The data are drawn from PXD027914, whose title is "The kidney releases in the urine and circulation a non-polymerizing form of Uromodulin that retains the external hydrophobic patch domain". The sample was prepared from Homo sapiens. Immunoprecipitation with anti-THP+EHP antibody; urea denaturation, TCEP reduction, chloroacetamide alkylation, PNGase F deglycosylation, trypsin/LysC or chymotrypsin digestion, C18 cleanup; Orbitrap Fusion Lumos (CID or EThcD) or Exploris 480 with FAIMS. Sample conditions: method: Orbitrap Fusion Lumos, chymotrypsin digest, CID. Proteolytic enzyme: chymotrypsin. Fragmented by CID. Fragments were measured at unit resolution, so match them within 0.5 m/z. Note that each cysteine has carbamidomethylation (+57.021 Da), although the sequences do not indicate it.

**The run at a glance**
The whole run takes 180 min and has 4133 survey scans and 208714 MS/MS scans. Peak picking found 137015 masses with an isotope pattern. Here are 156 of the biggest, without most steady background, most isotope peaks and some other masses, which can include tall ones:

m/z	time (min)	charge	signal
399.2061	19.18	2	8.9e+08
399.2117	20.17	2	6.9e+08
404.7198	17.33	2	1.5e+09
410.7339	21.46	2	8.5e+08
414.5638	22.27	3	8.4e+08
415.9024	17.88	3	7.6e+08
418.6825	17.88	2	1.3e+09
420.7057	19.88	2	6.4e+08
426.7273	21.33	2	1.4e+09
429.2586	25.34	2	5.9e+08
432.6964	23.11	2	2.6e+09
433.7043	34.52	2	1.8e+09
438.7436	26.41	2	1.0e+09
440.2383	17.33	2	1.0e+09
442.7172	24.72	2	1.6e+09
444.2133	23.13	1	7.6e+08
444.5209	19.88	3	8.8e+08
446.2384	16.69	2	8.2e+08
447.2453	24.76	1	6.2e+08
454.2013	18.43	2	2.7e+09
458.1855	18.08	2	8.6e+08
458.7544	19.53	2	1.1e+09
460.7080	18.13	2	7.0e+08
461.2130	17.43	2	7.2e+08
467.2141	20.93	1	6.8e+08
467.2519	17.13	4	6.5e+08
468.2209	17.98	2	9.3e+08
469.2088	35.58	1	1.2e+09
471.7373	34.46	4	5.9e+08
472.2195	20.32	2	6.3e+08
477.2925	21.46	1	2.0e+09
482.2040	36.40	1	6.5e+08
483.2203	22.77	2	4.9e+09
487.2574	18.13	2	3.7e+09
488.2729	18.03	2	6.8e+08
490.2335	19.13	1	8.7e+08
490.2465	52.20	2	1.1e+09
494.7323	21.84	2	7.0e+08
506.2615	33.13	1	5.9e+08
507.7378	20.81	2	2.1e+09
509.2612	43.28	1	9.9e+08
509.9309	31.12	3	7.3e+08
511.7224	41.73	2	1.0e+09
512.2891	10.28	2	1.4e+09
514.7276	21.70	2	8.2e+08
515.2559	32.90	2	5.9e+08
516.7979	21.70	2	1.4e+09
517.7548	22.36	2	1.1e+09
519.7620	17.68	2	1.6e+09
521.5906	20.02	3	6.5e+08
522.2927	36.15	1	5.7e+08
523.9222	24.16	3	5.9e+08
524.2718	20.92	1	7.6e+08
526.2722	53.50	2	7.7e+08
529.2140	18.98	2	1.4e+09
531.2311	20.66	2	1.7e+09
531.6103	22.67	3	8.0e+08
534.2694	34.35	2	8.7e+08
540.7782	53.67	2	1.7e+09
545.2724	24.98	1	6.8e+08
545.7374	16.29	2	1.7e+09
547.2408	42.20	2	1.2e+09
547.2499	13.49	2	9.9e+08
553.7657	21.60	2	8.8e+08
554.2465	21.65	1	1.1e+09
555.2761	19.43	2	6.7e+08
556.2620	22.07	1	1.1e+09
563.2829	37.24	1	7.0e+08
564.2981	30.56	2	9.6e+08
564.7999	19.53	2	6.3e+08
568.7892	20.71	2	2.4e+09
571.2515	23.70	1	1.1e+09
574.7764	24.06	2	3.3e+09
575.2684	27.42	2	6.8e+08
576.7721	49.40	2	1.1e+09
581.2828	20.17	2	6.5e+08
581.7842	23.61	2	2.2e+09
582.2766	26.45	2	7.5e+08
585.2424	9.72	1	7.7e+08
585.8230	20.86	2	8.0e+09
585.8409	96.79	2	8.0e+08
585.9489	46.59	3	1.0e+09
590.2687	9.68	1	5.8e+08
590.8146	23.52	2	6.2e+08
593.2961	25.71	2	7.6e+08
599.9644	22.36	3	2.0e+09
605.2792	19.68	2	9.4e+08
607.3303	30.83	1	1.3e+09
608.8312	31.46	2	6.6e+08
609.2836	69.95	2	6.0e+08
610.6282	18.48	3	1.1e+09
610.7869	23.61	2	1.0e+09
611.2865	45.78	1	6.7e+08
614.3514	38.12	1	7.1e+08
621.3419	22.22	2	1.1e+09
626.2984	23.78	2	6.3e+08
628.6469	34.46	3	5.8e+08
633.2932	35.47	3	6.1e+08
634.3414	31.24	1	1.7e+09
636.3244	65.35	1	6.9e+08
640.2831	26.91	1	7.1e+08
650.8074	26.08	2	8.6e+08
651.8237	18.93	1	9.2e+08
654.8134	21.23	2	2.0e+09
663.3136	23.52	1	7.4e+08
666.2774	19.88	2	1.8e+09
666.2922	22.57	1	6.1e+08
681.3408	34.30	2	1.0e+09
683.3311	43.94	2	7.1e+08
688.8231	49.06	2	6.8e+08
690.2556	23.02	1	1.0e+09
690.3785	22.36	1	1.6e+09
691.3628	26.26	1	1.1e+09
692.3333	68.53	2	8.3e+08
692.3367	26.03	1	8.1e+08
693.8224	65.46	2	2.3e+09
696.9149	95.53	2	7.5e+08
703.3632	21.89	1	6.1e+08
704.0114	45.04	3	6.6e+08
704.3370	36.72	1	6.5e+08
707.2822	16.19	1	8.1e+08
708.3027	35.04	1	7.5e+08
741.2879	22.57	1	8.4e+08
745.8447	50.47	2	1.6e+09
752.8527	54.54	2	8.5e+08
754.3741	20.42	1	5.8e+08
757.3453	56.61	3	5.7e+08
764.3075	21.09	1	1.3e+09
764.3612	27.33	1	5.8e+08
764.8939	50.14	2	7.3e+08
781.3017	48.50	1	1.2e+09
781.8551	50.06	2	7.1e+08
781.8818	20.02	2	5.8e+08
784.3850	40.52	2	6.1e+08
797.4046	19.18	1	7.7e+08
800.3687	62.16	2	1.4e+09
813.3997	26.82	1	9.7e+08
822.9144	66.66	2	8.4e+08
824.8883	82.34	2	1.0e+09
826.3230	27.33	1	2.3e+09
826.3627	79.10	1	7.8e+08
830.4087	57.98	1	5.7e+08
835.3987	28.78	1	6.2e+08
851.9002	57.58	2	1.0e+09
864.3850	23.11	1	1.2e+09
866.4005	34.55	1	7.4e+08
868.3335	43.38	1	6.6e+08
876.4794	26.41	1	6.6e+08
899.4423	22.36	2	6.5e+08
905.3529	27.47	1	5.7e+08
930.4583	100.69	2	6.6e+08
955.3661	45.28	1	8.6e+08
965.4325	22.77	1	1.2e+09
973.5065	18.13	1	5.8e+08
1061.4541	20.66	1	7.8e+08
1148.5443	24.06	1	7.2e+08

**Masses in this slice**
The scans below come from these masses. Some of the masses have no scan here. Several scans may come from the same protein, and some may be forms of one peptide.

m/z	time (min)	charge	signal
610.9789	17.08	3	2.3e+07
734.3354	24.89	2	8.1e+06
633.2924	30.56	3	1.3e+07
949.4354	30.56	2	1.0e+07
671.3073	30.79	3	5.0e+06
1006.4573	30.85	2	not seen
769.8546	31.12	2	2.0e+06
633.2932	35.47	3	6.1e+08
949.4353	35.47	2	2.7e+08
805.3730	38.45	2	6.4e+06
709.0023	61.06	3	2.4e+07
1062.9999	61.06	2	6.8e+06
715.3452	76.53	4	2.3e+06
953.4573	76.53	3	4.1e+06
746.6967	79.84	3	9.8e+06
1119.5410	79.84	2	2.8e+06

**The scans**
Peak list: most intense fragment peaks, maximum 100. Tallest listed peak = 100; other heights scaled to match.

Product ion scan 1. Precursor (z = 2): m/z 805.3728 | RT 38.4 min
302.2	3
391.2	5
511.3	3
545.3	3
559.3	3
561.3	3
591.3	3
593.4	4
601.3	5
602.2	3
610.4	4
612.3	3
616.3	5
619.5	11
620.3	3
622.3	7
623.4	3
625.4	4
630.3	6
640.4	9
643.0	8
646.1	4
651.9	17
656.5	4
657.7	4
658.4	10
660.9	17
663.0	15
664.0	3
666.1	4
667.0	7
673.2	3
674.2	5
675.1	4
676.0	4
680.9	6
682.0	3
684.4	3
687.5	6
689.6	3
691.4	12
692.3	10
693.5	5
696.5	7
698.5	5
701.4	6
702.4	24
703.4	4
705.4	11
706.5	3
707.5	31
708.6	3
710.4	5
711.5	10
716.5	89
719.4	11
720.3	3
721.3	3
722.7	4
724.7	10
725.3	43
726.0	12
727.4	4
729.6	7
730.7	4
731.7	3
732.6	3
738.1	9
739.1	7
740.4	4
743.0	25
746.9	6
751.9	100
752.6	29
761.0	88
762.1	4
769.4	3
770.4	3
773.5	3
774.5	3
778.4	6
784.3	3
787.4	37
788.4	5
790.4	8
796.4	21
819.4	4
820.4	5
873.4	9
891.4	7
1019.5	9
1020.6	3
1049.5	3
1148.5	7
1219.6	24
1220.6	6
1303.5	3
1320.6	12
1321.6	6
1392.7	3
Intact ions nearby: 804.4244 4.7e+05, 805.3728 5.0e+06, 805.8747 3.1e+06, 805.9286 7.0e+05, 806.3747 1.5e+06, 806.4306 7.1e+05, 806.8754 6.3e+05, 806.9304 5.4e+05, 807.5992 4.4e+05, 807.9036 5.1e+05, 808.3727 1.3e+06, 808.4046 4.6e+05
Best match: TVSGTDCVAKEATEAA - 99%
From: Alpha-2-HS-glycoprotein (AHSG, P02765)
Identified fragments:
- 391.2: y4+
- 591.3: y6+ +EA
- 719.4: y7+ +K
- 790.4: y8+ +A
- 1049.5: y10+ +CV
- 705.4: y14++
- 561.3: b6+
- 820.4: b8+ +CV
- 891.4: b9+ +A
- 1019.5: b10+ +K
- 1148.5: b11+ +E
- 1219.6: b12+ +A
- 1320.6: b13+ +T
- 660.9: b13++
- 725.3: b14++ +E
- 761.0: b15++ +A
- 701.4: y7-H2O+
- 702.4: y7-NH3+
- 1392.7: y14-NH3+
- 873.4: b9-H2O+
- 1303.5: b13-NH3+
- 716.5: b14-H2O++
- 751.9: b15-H2O++
- 796.4: precursor-H2O++
- 720.3: y7+ 13C
- 1020.6: b10+ 13C
- 1220.6: b12+ 13C
- 1321.6: b13+ 13C

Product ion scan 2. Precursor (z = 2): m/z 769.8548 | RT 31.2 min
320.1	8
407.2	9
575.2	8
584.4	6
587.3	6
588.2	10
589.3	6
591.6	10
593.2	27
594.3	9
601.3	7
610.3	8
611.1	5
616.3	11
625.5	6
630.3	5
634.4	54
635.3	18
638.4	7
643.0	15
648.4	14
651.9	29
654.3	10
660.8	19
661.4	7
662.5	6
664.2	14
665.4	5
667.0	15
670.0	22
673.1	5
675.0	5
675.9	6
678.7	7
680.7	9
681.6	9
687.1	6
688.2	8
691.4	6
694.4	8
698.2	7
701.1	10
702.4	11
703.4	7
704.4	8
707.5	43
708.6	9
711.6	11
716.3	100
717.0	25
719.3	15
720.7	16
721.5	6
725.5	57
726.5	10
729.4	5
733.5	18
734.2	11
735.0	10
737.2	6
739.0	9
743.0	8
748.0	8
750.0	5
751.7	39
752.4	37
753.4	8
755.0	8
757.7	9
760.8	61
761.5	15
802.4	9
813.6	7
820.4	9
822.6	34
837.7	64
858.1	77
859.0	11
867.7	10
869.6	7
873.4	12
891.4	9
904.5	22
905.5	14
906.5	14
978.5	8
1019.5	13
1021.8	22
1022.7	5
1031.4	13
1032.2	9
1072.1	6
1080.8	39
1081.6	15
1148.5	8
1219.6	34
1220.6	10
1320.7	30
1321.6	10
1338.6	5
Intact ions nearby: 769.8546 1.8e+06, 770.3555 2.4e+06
Compared with scan 1, the neutral mass is about 71.04 Da lighter. Shared peaks include that scan's b8+, b9+, b10+, b11+, b12+, b13+ and b14++. Moved by the same mass, divided by the ion's charge: that scan's y4+ to 320.1 (y3+ here), y7+ to 648.4 (y6+ here), y8+ to 719.3 (y7+ here), y10+ to 978.5 (y9+ here), y14++ to 670.0 (y13++ here).
Best match: TVSGTDCVAKEATEA - 99%
From: Alpha-2-HS-glycoprotein (AHSG, P02765)
Identified fragments:
- 320.1: y3+ +TEA
- 648.4: y6+ +KEA
- 719.3: y7+ +A
- 978.5: y9+ +CV
- 1338.6: y13+
- 670.0: y13++
- 820.4: b8+
- 891.4: b9+ +A
- 1019.5: b10+ +K
- 1148.5: b11+ +E
- 1219.6: b12+ +A
- 1320.7: b13+ +T
- 725.5: b14++ +E
- 630.3: y6-H2O+
- 802.4: b8-H2O+
- 873.4: b9-H2O+
- 760.8: precursor-H2O++
- 1220.6: b12+ 13C
- 1321.6: b13+ 13C

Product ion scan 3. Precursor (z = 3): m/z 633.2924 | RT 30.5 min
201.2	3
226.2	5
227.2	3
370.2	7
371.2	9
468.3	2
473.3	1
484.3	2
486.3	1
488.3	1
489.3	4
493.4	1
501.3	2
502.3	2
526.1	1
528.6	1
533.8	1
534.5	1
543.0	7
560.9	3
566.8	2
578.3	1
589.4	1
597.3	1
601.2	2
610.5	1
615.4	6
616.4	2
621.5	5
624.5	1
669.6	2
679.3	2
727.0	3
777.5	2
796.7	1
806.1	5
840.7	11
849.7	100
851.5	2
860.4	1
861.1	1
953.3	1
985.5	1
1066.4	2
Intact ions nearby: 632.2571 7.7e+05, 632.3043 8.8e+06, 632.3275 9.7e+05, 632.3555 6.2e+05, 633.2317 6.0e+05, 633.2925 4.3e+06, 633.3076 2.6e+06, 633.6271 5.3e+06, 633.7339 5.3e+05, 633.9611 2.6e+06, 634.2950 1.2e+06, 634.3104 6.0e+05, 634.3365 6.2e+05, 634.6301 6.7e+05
Best match: TVSGTDCVAKEATEAAKC - 99%
From: Alpha-2-HS-glycoprotein (AHSG, P02765)
Identified fragments:
- 727.0: y13++
- 806.1: y15++ +GT
- 849.7: y16++ +S
- 201.2: b2+ +TV
- 840.7: y16-H2O++
- 501.3: b10-H2O++
- 851.5: b17-H2O++

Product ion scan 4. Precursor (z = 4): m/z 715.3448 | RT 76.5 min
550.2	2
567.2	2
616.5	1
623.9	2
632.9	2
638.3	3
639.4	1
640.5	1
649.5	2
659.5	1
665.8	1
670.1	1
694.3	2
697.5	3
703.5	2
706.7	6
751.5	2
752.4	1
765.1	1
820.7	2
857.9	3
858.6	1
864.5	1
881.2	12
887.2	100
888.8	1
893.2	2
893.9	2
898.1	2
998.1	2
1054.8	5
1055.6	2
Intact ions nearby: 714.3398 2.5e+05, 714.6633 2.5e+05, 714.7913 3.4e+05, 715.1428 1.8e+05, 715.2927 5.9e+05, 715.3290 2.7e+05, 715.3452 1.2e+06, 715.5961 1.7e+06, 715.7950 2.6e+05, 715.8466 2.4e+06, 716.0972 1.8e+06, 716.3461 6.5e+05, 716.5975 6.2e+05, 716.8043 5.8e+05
Best match: TVSGTDCVAKEATEAAKCN(deam)LLAEKQY - 70%
From: Alpha-2-HS-glycoprotein (AHSG, P02765), if the peptide is right
Identified fragments:
- 638.3: y5+
- 751.5: y6+ +L
- 820.7: y14++
- 887.2: y24+++
- 1054.8: b20++
- 639.4: y5+ 13C
- 752.4: y6+ 13C

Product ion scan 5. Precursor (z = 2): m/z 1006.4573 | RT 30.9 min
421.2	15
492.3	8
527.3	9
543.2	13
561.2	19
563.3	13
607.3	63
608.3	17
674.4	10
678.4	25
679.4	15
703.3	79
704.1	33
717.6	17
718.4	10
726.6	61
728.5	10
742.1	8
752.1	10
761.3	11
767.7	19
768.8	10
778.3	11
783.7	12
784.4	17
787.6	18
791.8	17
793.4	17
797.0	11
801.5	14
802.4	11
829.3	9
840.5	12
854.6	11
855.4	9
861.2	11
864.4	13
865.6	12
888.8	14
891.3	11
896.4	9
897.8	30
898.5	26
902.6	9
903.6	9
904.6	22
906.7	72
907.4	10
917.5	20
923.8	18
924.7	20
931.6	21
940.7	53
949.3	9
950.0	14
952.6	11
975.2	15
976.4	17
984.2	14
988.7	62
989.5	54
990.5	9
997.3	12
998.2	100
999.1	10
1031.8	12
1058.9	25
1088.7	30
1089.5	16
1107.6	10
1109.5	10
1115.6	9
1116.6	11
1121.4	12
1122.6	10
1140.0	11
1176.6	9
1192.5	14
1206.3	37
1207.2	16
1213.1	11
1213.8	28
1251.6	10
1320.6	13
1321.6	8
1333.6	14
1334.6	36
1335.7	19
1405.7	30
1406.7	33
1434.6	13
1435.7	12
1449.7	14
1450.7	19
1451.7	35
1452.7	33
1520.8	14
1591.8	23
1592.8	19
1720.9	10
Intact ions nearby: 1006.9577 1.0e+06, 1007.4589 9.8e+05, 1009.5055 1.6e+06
Relative to scan 1, this peptide measures about 402.17 Da heavier. Shared peaks include scan 1's b6+, b9+ and b13+. Shifted by that mass, divided by the ion's charge: scan 1's y4+ to 793.4 (y7+ here), y7+ to 1121.4 (y10+ here), y8+ to 1192.5 (y11+ here), y10+ to 1451.7 (y13+ here), y14++ to 906.7 (y17++ here).
Best match: TVSGTDCVAKEATEAAKCN - 99%
From: Alpha-2-HS-glycoprotein (AHSG, P02765)
Identified fragments:
- 421.2: y3+ +KCN
- 492.3: y4+ +A
- 563.3: y5+ +A
- 793.4: y7+ +TE
- 864.4: y8+ +A
- 1121.4: y10+ +KE
- 1192.5: y11+ +A
- 1451.7: y13+ +CV
- 726.6: y13++
- 906.7: y17++
- 561.2: b6+
- 891.3: b9+ +CVA
- 1320.6: b13+
- 1449.7: b14+ +E
- 1520.8: b15+ +A
- 1591.8: b16+ +A
- 940.7: b18++ +KC
- 976.4: y9-NH3+
- 1434.6: y13-NH3+
- 543.2: b6-H2O+
- 703.3: b7-H2O+
- 704.1: b7-H2O+ 13C
- 1122.6: y10+ 13C
- 1321.6: b13+ 13C
- 1435.7: y13-NH3+ 13C
- 1452.7: y13+ 13C
- 1592.8: b16+ 13C

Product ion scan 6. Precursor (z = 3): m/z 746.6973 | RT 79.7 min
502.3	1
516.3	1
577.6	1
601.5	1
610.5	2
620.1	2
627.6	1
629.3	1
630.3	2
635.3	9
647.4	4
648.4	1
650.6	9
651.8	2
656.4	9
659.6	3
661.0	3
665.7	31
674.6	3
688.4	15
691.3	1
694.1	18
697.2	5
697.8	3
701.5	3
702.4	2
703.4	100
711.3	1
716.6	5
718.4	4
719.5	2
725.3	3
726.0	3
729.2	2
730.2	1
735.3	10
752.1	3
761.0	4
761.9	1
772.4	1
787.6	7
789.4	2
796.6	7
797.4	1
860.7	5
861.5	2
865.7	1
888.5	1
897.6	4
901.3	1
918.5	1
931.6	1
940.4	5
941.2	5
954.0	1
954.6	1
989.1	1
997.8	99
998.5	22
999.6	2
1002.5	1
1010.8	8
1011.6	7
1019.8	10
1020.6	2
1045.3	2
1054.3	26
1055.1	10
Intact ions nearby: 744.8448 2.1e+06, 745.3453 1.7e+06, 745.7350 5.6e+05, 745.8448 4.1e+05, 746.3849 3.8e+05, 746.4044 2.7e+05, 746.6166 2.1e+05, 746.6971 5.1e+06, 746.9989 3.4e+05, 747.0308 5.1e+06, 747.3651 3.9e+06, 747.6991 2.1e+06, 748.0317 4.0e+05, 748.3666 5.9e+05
Relative to scan 5, this peptide measures about 226.17 Da heavier. Moved by the same mass, divided by the ion's charge: scan 5's b18++ to 1054.3 (b20++ here), y3+ to 647.4 (y5+ here), y4+ to 718.4 (y6+ here).
Best match: TVSGTDCVAKEATEAAKCNLL - 99%
From: Alpha-2-HS-glycoprotein (AHSG, P02765)
Identified fragments:
- 647.4: y5+
- 718.4: y6+ +A
- 661.0: b13++
- 761.0: b15++ +EA
- 796.6: b16++ +A
- 860.7: b17++ +K
- 997.8: b19++ +CN
- 1054.3: b20++ +L
- 665.7: b19+++ or y12-H2O++
- 703.4: b20+++ or b7-H2O+
- 648.4: y5+ 13C
- 719.5: y6+ 13C

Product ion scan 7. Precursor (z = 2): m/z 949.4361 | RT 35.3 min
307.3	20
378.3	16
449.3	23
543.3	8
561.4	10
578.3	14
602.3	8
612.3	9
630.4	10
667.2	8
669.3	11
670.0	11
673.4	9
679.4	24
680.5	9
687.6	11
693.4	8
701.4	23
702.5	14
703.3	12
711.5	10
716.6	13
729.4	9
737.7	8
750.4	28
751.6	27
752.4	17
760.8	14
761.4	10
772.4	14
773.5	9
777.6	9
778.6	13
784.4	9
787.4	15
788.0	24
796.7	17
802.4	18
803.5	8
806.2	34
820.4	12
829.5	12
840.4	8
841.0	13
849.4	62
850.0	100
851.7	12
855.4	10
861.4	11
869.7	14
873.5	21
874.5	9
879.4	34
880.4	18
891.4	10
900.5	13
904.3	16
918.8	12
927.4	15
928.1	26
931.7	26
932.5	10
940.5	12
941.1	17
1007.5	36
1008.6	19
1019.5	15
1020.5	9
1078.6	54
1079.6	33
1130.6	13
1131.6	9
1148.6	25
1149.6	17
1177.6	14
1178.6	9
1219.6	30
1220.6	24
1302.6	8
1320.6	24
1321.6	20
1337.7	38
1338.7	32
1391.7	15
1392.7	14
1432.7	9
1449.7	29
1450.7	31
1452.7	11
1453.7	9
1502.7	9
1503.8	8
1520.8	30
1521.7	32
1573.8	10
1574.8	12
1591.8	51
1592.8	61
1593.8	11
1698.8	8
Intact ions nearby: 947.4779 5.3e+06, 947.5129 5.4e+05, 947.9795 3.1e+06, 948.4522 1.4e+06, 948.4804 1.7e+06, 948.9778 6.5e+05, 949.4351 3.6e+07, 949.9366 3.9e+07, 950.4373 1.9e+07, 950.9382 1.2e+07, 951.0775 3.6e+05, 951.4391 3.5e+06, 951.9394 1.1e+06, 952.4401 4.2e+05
Relative to scan 5, the neutral mass is about 114.04 Da lighter. The peaks in common include that scan's b6+, b9+, b13+, b14+, b15+ and b16+. Moved by the same mass: that scan's y3+ to 307.3 (y2+ here), y4+ to 378.3 (y3+ here), y5+ to 449.3 (y4+ here), y7+ to 679.4 (y6+ here), y8+ to 750.4 (y7+ here).
Best match: TVSGTDCVAKEATEAAKC - 99%
From: Alpha-2-HS-glycoprotein (AHSG, P02765)
Identified fragments:
- 307.3: y2+ +KC
- 378.3: y3+ +A
- 449.3: y4+ +A
- 578.3: y5+ +E
- 679.4: y6+ +T
- 750.4: y7+ +A
- 879.4: y8+ +E
- 1007.5: y9+ +K
- 1078.6: y10+ +A
- 1177.6: y11+ +V
- 1337.7: y12+ +C
- 669.3: y12++
- 1452.7: y13+ +D
- 777.6: y14++ +T
- 806.2: y15++ +G
- 849.4: y16++ +S
- 561.4: b6+
- 820.4: b8+ +CV
- 891.4: b9+ +A
- 1019.5: b10+ +K
- 1148.6: b11+ +E
- 1219.6: b12+ +A
- 1320.6: b13+ +T
- 1449.7: b14+ +E
- 1520.8: b15+ +A
- 1591.8: b16+ +A
- 861.4: y8-H2O+
- 543.3: b6-H2O+
- 802.4: b8-H2O+
- 873.5: b9-H2O+
- 1130.6: b11-H2O+
- 1302.6: b13-H2O+
- 1432.7: b14-NH3+
- 1502.7: b15-H2O+
- 1573.8: b16-H2O+
- 1574.8: b16-NH3+
- 693.4: a7+
- 940.5: precursor-H2O++
- 680.5: y6+ 13C
- 803.5: b8-H2O+ 13C
- 874.5: b9-H2O+ 13C
- 880.4: y8+ 13C
- 1008.6: y9+ 13C
- 1020.5: b10+ 13C
- 1079.6: y10+ 13C
- 1149.6: b11+ 13C
- 1178.6: y11+ 13C
- 1220.6: b12+ 13C
- 1321.6: b13+ 13C
- 1338.7: y12+ 13C
- 1450.7: b14+ 13C
- 1453.7: y13+ 13C
- 1521.7: b15+ 13C

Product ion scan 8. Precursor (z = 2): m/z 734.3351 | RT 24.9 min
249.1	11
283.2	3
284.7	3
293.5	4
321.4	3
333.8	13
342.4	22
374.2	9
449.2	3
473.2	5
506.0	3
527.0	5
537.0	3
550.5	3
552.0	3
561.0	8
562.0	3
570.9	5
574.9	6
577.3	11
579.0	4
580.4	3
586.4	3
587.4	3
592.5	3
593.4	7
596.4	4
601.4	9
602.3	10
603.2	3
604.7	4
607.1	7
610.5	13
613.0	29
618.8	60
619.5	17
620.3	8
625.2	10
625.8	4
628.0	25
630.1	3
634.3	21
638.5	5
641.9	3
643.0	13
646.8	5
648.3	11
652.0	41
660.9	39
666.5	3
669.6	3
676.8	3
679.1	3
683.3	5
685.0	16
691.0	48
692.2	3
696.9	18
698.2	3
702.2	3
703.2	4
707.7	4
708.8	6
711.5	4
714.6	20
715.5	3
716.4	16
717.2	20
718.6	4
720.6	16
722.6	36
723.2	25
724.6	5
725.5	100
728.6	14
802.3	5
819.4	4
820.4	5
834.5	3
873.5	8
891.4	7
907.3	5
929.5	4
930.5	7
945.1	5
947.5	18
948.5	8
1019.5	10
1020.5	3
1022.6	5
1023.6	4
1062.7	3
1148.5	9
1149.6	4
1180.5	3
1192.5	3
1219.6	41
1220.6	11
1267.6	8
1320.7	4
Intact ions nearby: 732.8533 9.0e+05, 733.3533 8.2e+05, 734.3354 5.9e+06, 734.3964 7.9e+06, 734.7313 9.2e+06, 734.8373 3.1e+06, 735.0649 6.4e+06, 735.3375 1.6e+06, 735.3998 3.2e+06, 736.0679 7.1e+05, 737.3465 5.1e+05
Relative to scan 2, the neutral mass is about 71.04 Da lighter. The peaks in common include scan 2's b8+, b9+, b10+, b11+, b12+ and b13+. Shifted by that mass: that scan's y3+ to 249.1 (y2+ here), y6+ to 577.3 (y5+ here), y7+ to 648.3 (y6+ here), y9+ to 907.3 (y8+ here), y13+ to 1267.6 (y12+ here).
Best match: TVSGTDCVAKEATE - 99%
From: Alpha-2-HS-glycoprotein (AHSG, P02765)
Identified fragments:
- 249.1: y2+ +TE
- 449.2: y4+ +EA
- 577.3: y5+ +K
- 648.3: y6+ +A
- 374.2: y7++ +V
- 907.3: y8+ +C
- 1180.5: y11+ +GTD
- 1267.6: y12+ +S
- 634.3: y12++
- 561.0: b6+
- 820.4: b8+ +CV
- 891.4: b9+ +A
- 1019.5: b10+ +K
- 1148.5: b11+ +E
- 1219.6: b12+ +A
- 610.5: b12++
- 1320.7: b13+ +T
- 660.9: b13++
- 703.2: b7-H2O+
- 802.3: b8-H2O+
- 873.5: b9-H2O+
- 652.0: b13-H2O++
- 725.5: precursor-H2O++
- 562.0: b6+ 13C
- 1020.5: b10+ 13C
- 1149.6: b11+ 13C
- 1220.6: b12+ 13C

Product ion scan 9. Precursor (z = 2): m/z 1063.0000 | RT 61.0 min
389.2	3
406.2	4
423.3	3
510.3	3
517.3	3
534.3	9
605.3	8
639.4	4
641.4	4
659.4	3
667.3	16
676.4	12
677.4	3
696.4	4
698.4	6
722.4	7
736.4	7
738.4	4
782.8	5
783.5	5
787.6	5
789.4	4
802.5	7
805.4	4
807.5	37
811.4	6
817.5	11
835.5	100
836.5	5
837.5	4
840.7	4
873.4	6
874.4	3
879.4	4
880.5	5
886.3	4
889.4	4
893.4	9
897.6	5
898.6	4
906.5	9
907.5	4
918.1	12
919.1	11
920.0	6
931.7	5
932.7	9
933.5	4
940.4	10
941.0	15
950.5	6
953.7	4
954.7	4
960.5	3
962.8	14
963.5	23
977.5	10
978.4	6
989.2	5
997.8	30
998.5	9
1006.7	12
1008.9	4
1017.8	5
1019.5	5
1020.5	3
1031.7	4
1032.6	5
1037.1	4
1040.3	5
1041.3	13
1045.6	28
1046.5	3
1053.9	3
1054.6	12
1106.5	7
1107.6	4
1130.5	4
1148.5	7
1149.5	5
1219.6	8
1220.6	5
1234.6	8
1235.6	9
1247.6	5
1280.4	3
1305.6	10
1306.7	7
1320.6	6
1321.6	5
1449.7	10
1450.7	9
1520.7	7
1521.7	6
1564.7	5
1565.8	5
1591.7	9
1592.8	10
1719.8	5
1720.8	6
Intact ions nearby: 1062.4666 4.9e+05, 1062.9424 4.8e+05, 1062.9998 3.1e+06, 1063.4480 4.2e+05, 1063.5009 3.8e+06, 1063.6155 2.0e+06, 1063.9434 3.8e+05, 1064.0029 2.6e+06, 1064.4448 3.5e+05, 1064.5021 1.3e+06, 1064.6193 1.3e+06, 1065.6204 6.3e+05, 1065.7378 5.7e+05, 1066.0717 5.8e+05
Against scan 6, this peptide measures about 113.08 Da lighter. Shared peaks include scan 6's b19++. Moved by the same mass: scan 6's y5+ to 534.3 (y4+ here), y6+ to 605.3 (y5+ here).
Best match: TVSGTDCVAKEATEAAKCNL - 99%
From: Alpha-2-HS-glycoprotein (AHSG, P02765)
Identified fragments:
- 406.2: y3+ +CNL
- 534.3: y4+ +K
- 605.3: y5+ +A
- 676.4: y6+ +A
- 805.4: y7+ +E
- 906.5: y8+ +T
- 977.5: y9+ +A
- 1106.5: y10+ +E
- 1234.6: y11+ +K
- 1305.6: y12+ +A
- 1564.7: y14+ +CV
- 1019.5: b10+
- 1148.5: b11+ +E
- 1219.6: b12+ +A
- 1320.6: b13+ +T
- 1449.7: b14+ +E
- 1520.7: b15+ +A
- 1591.7: b16+ +A
- 1719.8: b17+ +K
- 940.4: b18++ +C
- 997.8: b19++ +N
- 389.2: y3-NH3+
- 517.3: y4-NH3+
- 659.4: y6-NH3+
- 889.4: y8-NH3+
- 960.5: y9-NH3+
- 802.5: b8-H2O+
- 873.4: b9-H2O+
- 1130.5: b11-H2O+
- 677.4: y6+ 13C
- 874.4: b9-H2O+ 13C
- 907.5: y8+ 13C
- 978.4: y9+ 13C
- 1020.5: b10+ 13C
- 1107.6: y10+ 13C
- 1149.5: b11+ 13C
- 1220.6: b12+ 13C
- 1306.7: y12+ 13C
- 1321.6: b13+ 13C
- 1450.7: b14+ 13C
- 1521.7: b15+ 13C
- 1565.8: y14+ 13C
- 1592.8: b16+ 13C
- 1720.8: b17+ 13C

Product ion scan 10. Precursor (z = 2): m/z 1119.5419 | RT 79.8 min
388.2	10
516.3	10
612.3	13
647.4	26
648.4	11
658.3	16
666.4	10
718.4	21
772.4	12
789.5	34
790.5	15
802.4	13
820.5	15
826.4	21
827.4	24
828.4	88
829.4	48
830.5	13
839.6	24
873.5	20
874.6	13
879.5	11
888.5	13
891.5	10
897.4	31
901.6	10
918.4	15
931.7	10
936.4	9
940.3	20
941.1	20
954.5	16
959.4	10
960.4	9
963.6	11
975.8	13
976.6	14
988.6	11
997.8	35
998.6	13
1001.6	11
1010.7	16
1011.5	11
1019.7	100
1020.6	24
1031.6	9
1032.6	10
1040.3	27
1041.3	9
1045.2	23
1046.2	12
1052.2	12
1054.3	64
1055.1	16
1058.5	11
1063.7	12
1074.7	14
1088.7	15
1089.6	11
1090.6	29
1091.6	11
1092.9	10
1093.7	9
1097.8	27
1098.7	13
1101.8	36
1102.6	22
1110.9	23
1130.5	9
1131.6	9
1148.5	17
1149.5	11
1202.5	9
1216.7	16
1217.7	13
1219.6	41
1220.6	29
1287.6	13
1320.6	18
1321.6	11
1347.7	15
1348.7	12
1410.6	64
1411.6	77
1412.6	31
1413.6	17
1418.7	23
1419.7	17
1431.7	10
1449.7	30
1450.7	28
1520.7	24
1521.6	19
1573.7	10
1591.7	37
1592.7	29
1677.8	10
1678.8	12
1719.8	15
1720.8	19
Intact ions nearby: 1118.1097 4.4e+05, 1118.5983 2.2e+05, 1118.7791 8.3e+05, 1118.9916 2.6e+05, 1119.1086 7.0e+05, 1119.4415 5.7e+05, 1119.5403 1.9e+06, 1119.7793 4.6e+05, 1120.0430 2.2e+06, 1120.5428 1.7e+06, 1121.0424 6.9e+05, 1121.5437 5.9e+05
Same neutral mass as scan 6, in a different charge state and at about the same time. Shared peaks include that scan's b19++, b20++, y5+ and y6+.
Best match: TVSGTDCVAKEATEAAKCNLL - 99%
From: Alpha-2-HS-glycoprotein (AHSG, P02765)
Identified fragments:
- 647.4: y5+
- 718.4: y6+ +A
- 789.5: y7+ +A
- 918.4: y8+ +E
- 1090.6: y10+ +AT
- 1219.6: y11+ +E
- 1347.7: y12+ +K
- 1418.7: y13+ +A
- 1677.8: y15+ +CV
- 839.6: y15++
- 897.4: y16++ +D
- 891.5: b9+
- 1148.5: b11+ +KE
- 1320.6: b13+ +AT
- 1449.7: b14+ +E
- 1520.7: b15+ +A
- 1591.7: b16+ +A
- 1719.8: b17+ +K
- 997.8: b19++ +CN
- 1054.3: b20++ +L
- 772.4: y7-NH3+
- 802.4: b8-H2O+
- 873.5: b9-H2O+
- 1130.5: b11-H2O+
- 1131.6: b11-NH3+
- 1202.5: b12-NH3+
- 1431.7: b14-H2O+
- 1573.7: b16-H2O+
- 1001.6: y9-H2O+ or b10-H2O+
- 1019.7: y19++ or y9+
- 648.4: y5+ 13C
- 790.5: y7+ 13C
- 874.6: b9-H2O+ 13C
- 1091.6: y10+ 13C
- 1149.5: b11+ 13C
- 1220.6: y11+ 13C
- 1321.6: b13+ 13C
- 1348.7: y12+ 13C
- 1419.7: y13+ 13C
- 1450.7: b14+ 13C
- 1521.6: b15+ 13C
- 1592.7: b16+ 13C
- 1678.8: y15+ 13C
- 1720.8: b17+ 13C

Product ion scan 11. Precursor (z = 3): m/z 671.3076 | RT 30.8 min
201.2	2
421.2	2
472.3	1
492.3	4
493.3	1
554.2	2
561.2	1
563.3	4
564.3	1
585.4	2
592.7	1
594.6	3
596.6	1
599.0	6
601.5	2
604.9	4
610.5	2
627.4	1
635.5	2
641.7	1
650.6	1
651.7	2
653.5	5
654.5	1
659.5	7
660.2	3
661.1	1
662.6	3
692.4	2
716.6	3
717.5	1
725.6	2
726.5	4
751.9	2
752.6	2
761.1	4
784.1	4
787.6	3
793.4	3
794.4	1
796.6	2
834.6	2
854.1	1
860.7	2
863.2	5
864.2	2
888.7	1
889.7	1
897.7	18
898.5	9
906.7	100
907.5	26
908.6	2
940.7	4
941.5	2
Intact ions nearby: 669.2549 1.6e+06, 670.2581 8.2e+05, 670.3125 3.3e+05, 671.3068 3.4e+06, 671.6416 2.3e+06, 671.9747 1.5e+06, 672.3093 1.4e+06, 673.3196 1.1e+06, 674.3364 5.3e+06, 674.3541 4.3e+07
Same neutral mass as scan 5, in a different charge state and at about the same time. The peaks in common include that scan's y4+, y5+, y7+, y13++ and y17++.
Best match: TVSGTDCVAKEATEAAKCN - 99%
From: Alpha-2-HS-glycoprotein (AHSG, P02765)
Identified fragments:
- 492.3: y4+
- 563.3: y5+ +A
- 692.4: y6+ +E
- 793.4: y7+ +T
- 726.5: y13++
- 784.1: y14++ +D
- 834.6: y15++ +T
- 863.2: y16++ +G
- 906.7: y17++ +S
- 201.2: b2+ +TV
- 610.5: b12++
- 761.1: b15++ +TEA
- 796.6: b16++ +A
- 897.7: y17-H2O++
- 493.3: y4+ 13C
- 564.3: y5+ 13C
- 794.4: y7+ 13C

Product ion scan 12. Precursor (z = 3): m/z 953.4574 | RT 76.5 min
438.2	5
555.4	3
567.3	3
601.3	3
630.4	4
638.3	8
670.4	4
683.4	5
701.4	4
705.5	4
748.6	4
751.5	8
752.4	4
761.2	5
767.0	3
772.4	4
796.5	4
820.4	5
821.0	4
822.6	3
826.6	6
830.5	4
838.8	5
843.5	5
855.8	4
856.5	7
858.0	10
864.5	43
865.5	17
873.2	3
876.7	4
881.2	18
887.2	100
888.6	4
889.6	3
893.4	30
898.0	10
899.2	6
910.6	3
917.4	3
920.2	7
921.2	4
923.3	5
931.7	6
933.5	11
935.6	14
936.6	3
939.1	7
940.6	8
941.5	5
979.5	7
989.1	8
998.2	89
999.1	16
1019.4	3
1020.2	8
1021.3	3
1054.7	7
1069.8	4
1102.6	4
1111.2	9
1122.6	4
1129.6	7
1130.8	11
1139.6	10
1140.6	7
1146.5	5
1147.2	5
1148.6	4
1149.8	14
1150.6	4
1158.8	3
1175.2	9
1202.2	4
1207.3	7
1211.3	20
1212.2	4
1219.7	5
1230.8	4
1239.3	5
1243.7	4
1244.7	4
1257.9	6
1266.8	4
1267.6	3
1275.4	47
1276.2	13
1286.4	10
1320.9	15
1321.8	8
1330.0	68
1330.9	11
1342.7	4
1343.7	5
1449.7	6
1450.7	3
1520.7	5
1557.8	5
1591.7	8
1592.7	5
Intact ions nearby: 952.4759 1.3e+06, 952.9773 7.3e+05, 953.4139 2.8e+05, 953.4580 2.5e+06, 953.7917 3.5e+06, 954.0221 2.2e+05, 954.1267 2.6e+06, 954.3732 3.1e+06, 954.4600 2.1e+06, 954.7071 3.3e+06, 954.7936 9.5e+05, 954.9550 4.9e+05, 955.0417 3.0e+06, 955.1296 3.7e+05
Against scan 10, the neutral mass is about 620.28 Da heavier. Recurring here: scan 10's b11+, b14+, b15+, b16+ and b19++. Shifted by that mass, divided by the ion's charge: that scan's y15++ to 1149.8 (y20++ here), y16++ to 1207.3 (y21++ here).
Best match: TVSGTDCVAKEATEAAKCN(deam)LLAEKQY - 98%
From: Alpha-2-HS-glycoprotein (AHSG, P02765)
Identified fragments:
- 438.2: y3+ +KQY
- 567.3: y4+ +E
- 638.3: y5+ +A
- 751.5: y6+ +L
- 864.5: y7+ +L
- 979.5: y8+ +N(deam)
- 1139.6: y9+ +C
- 1149.8: y20++
- 1207.3: y21++ +D
- 1286.4: y23++ +GT
- 858.0: y23+++
- 1330.0: y24++ +S
- 887.2: y24+++
- 1019.4: b10+
- 1148.6: b11+ +E
- 1219.7: b12+ +A
- 1449.7: b14+ +TE
- 1520.7: b15+ +A
- 1591.7: b16+ +A
- 796.5: b16++
- 940.6: b18++ +KC
- 998.2: b19++ +N(deam)
- 1111.2: b21++ +LL
- 1211.3: b23++ +AE
- 1275.4: b24++ +K
- 893.4: b25+++ +Q
- 989.1: b19-H2O++
- 752.4: y6+ 13C
- 865.5: y7+ 13C
- 1140.6: y9+ 13C
- 1450.7: b14+ 13C
- 1592.7: b16+ 13C

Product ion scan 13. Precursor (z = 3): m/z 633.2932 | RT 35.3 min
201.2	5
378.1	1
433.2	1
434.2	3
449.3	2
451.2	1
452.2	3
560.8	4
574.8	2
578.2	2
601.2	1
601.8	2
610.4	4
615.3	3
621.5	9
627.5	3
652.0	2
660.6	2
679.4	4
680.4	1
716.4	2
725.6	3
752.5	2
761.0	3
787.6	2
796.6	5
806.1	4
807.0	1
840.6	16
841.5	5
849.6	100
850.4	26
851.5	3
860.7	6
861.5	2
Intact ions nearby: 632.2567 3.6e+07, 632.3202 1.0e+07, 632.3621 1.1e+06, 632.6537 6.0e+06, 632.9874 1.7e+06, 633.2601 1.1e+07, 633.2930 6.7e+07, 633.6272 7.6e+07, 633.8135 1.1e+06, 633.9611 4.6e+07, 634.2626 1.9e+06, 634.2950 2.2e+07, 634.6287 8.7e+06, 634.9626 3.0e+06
Same neutral mass as scan 7, at another charge and at about the same time. Recurring here: that scan's y4+, y5+, y6+, y15++ and y16++.
Best match: TVSGTDCVAKEATEAAKC - 99%
From: Alpha-2-HS-glycoprotein (AHSG, P02765)
Identified fragments:
- 449.3: y4+
- 578.2: y5+ +E
- 679.4: y6+ +T
- 806.1: y15++
- 849.6: y16++ +S
- 201.2: b2+ +TV
- 610.4: b12++
- 725.6: b14++ +TE
- 761.0: b15++ +A
- 796.6: b16++ +A
- 860.7: b17++ +K
- 840.6: y16-H2O++
- 627.5: precursor-H2O+++
- 680.4: y6+ 13C

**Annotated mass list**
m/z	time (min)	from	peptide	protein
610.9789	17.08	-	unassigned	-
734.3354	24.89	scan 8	TVSGTDCVAKEATE	AHSG
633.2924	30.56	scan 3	TVSGTDCVAKEATEAAKC	AHSG
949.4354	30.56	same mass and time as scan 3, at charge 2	TVSGTDCVAKEATEAAKC	AHSG
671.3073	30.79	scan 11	TVSGTDCVAKEATEAAKCN	AHSG
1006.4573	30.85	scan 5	TVSGTDCVAKEATEAAKCN	AHSG
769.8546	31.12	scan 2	TVSGTDCVAKEATEA	AHSG
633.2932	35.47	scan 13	TVSGTDCVAKEATEAAKC	AHSG
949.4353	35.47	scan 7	TVSGTDCVAKEATEAAKC	AHSG
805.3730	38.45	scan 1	TVSGTDCVAKEATEAA	AHSG
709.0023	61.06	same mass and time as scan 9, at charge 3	TVSGTDCVAKEATEAAKCNL	AHSG
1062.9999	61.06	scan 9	TVSGTDCVAKEATEAAKCNL	AHSG
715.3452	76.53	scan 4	TVSGTDCVAKEATEAAKCN(deam)LLAEKQY (uncertain)	AHSG, if the peptide is right
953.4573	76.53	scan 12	TVSGTDCVAKEATEAAKCN(deam)LLAEKQY	AHSG
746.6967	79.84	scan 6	TVSGTDCVAKEATEAAKCNLL	AHSG
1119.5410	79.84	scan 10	TVSGTDCVAKEATEAAKCNLL	AHSG

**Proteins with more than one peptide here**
- Scans 1, 2, 3, 5, 6, 7, 8, 9, 10, 11, 12 and 13: 8 peptides of Alpha-2-HS-glycoprotein (AHSG, P02765). These scans cover residues 202-227 of its 367 residues. Scan 4 may belong here too.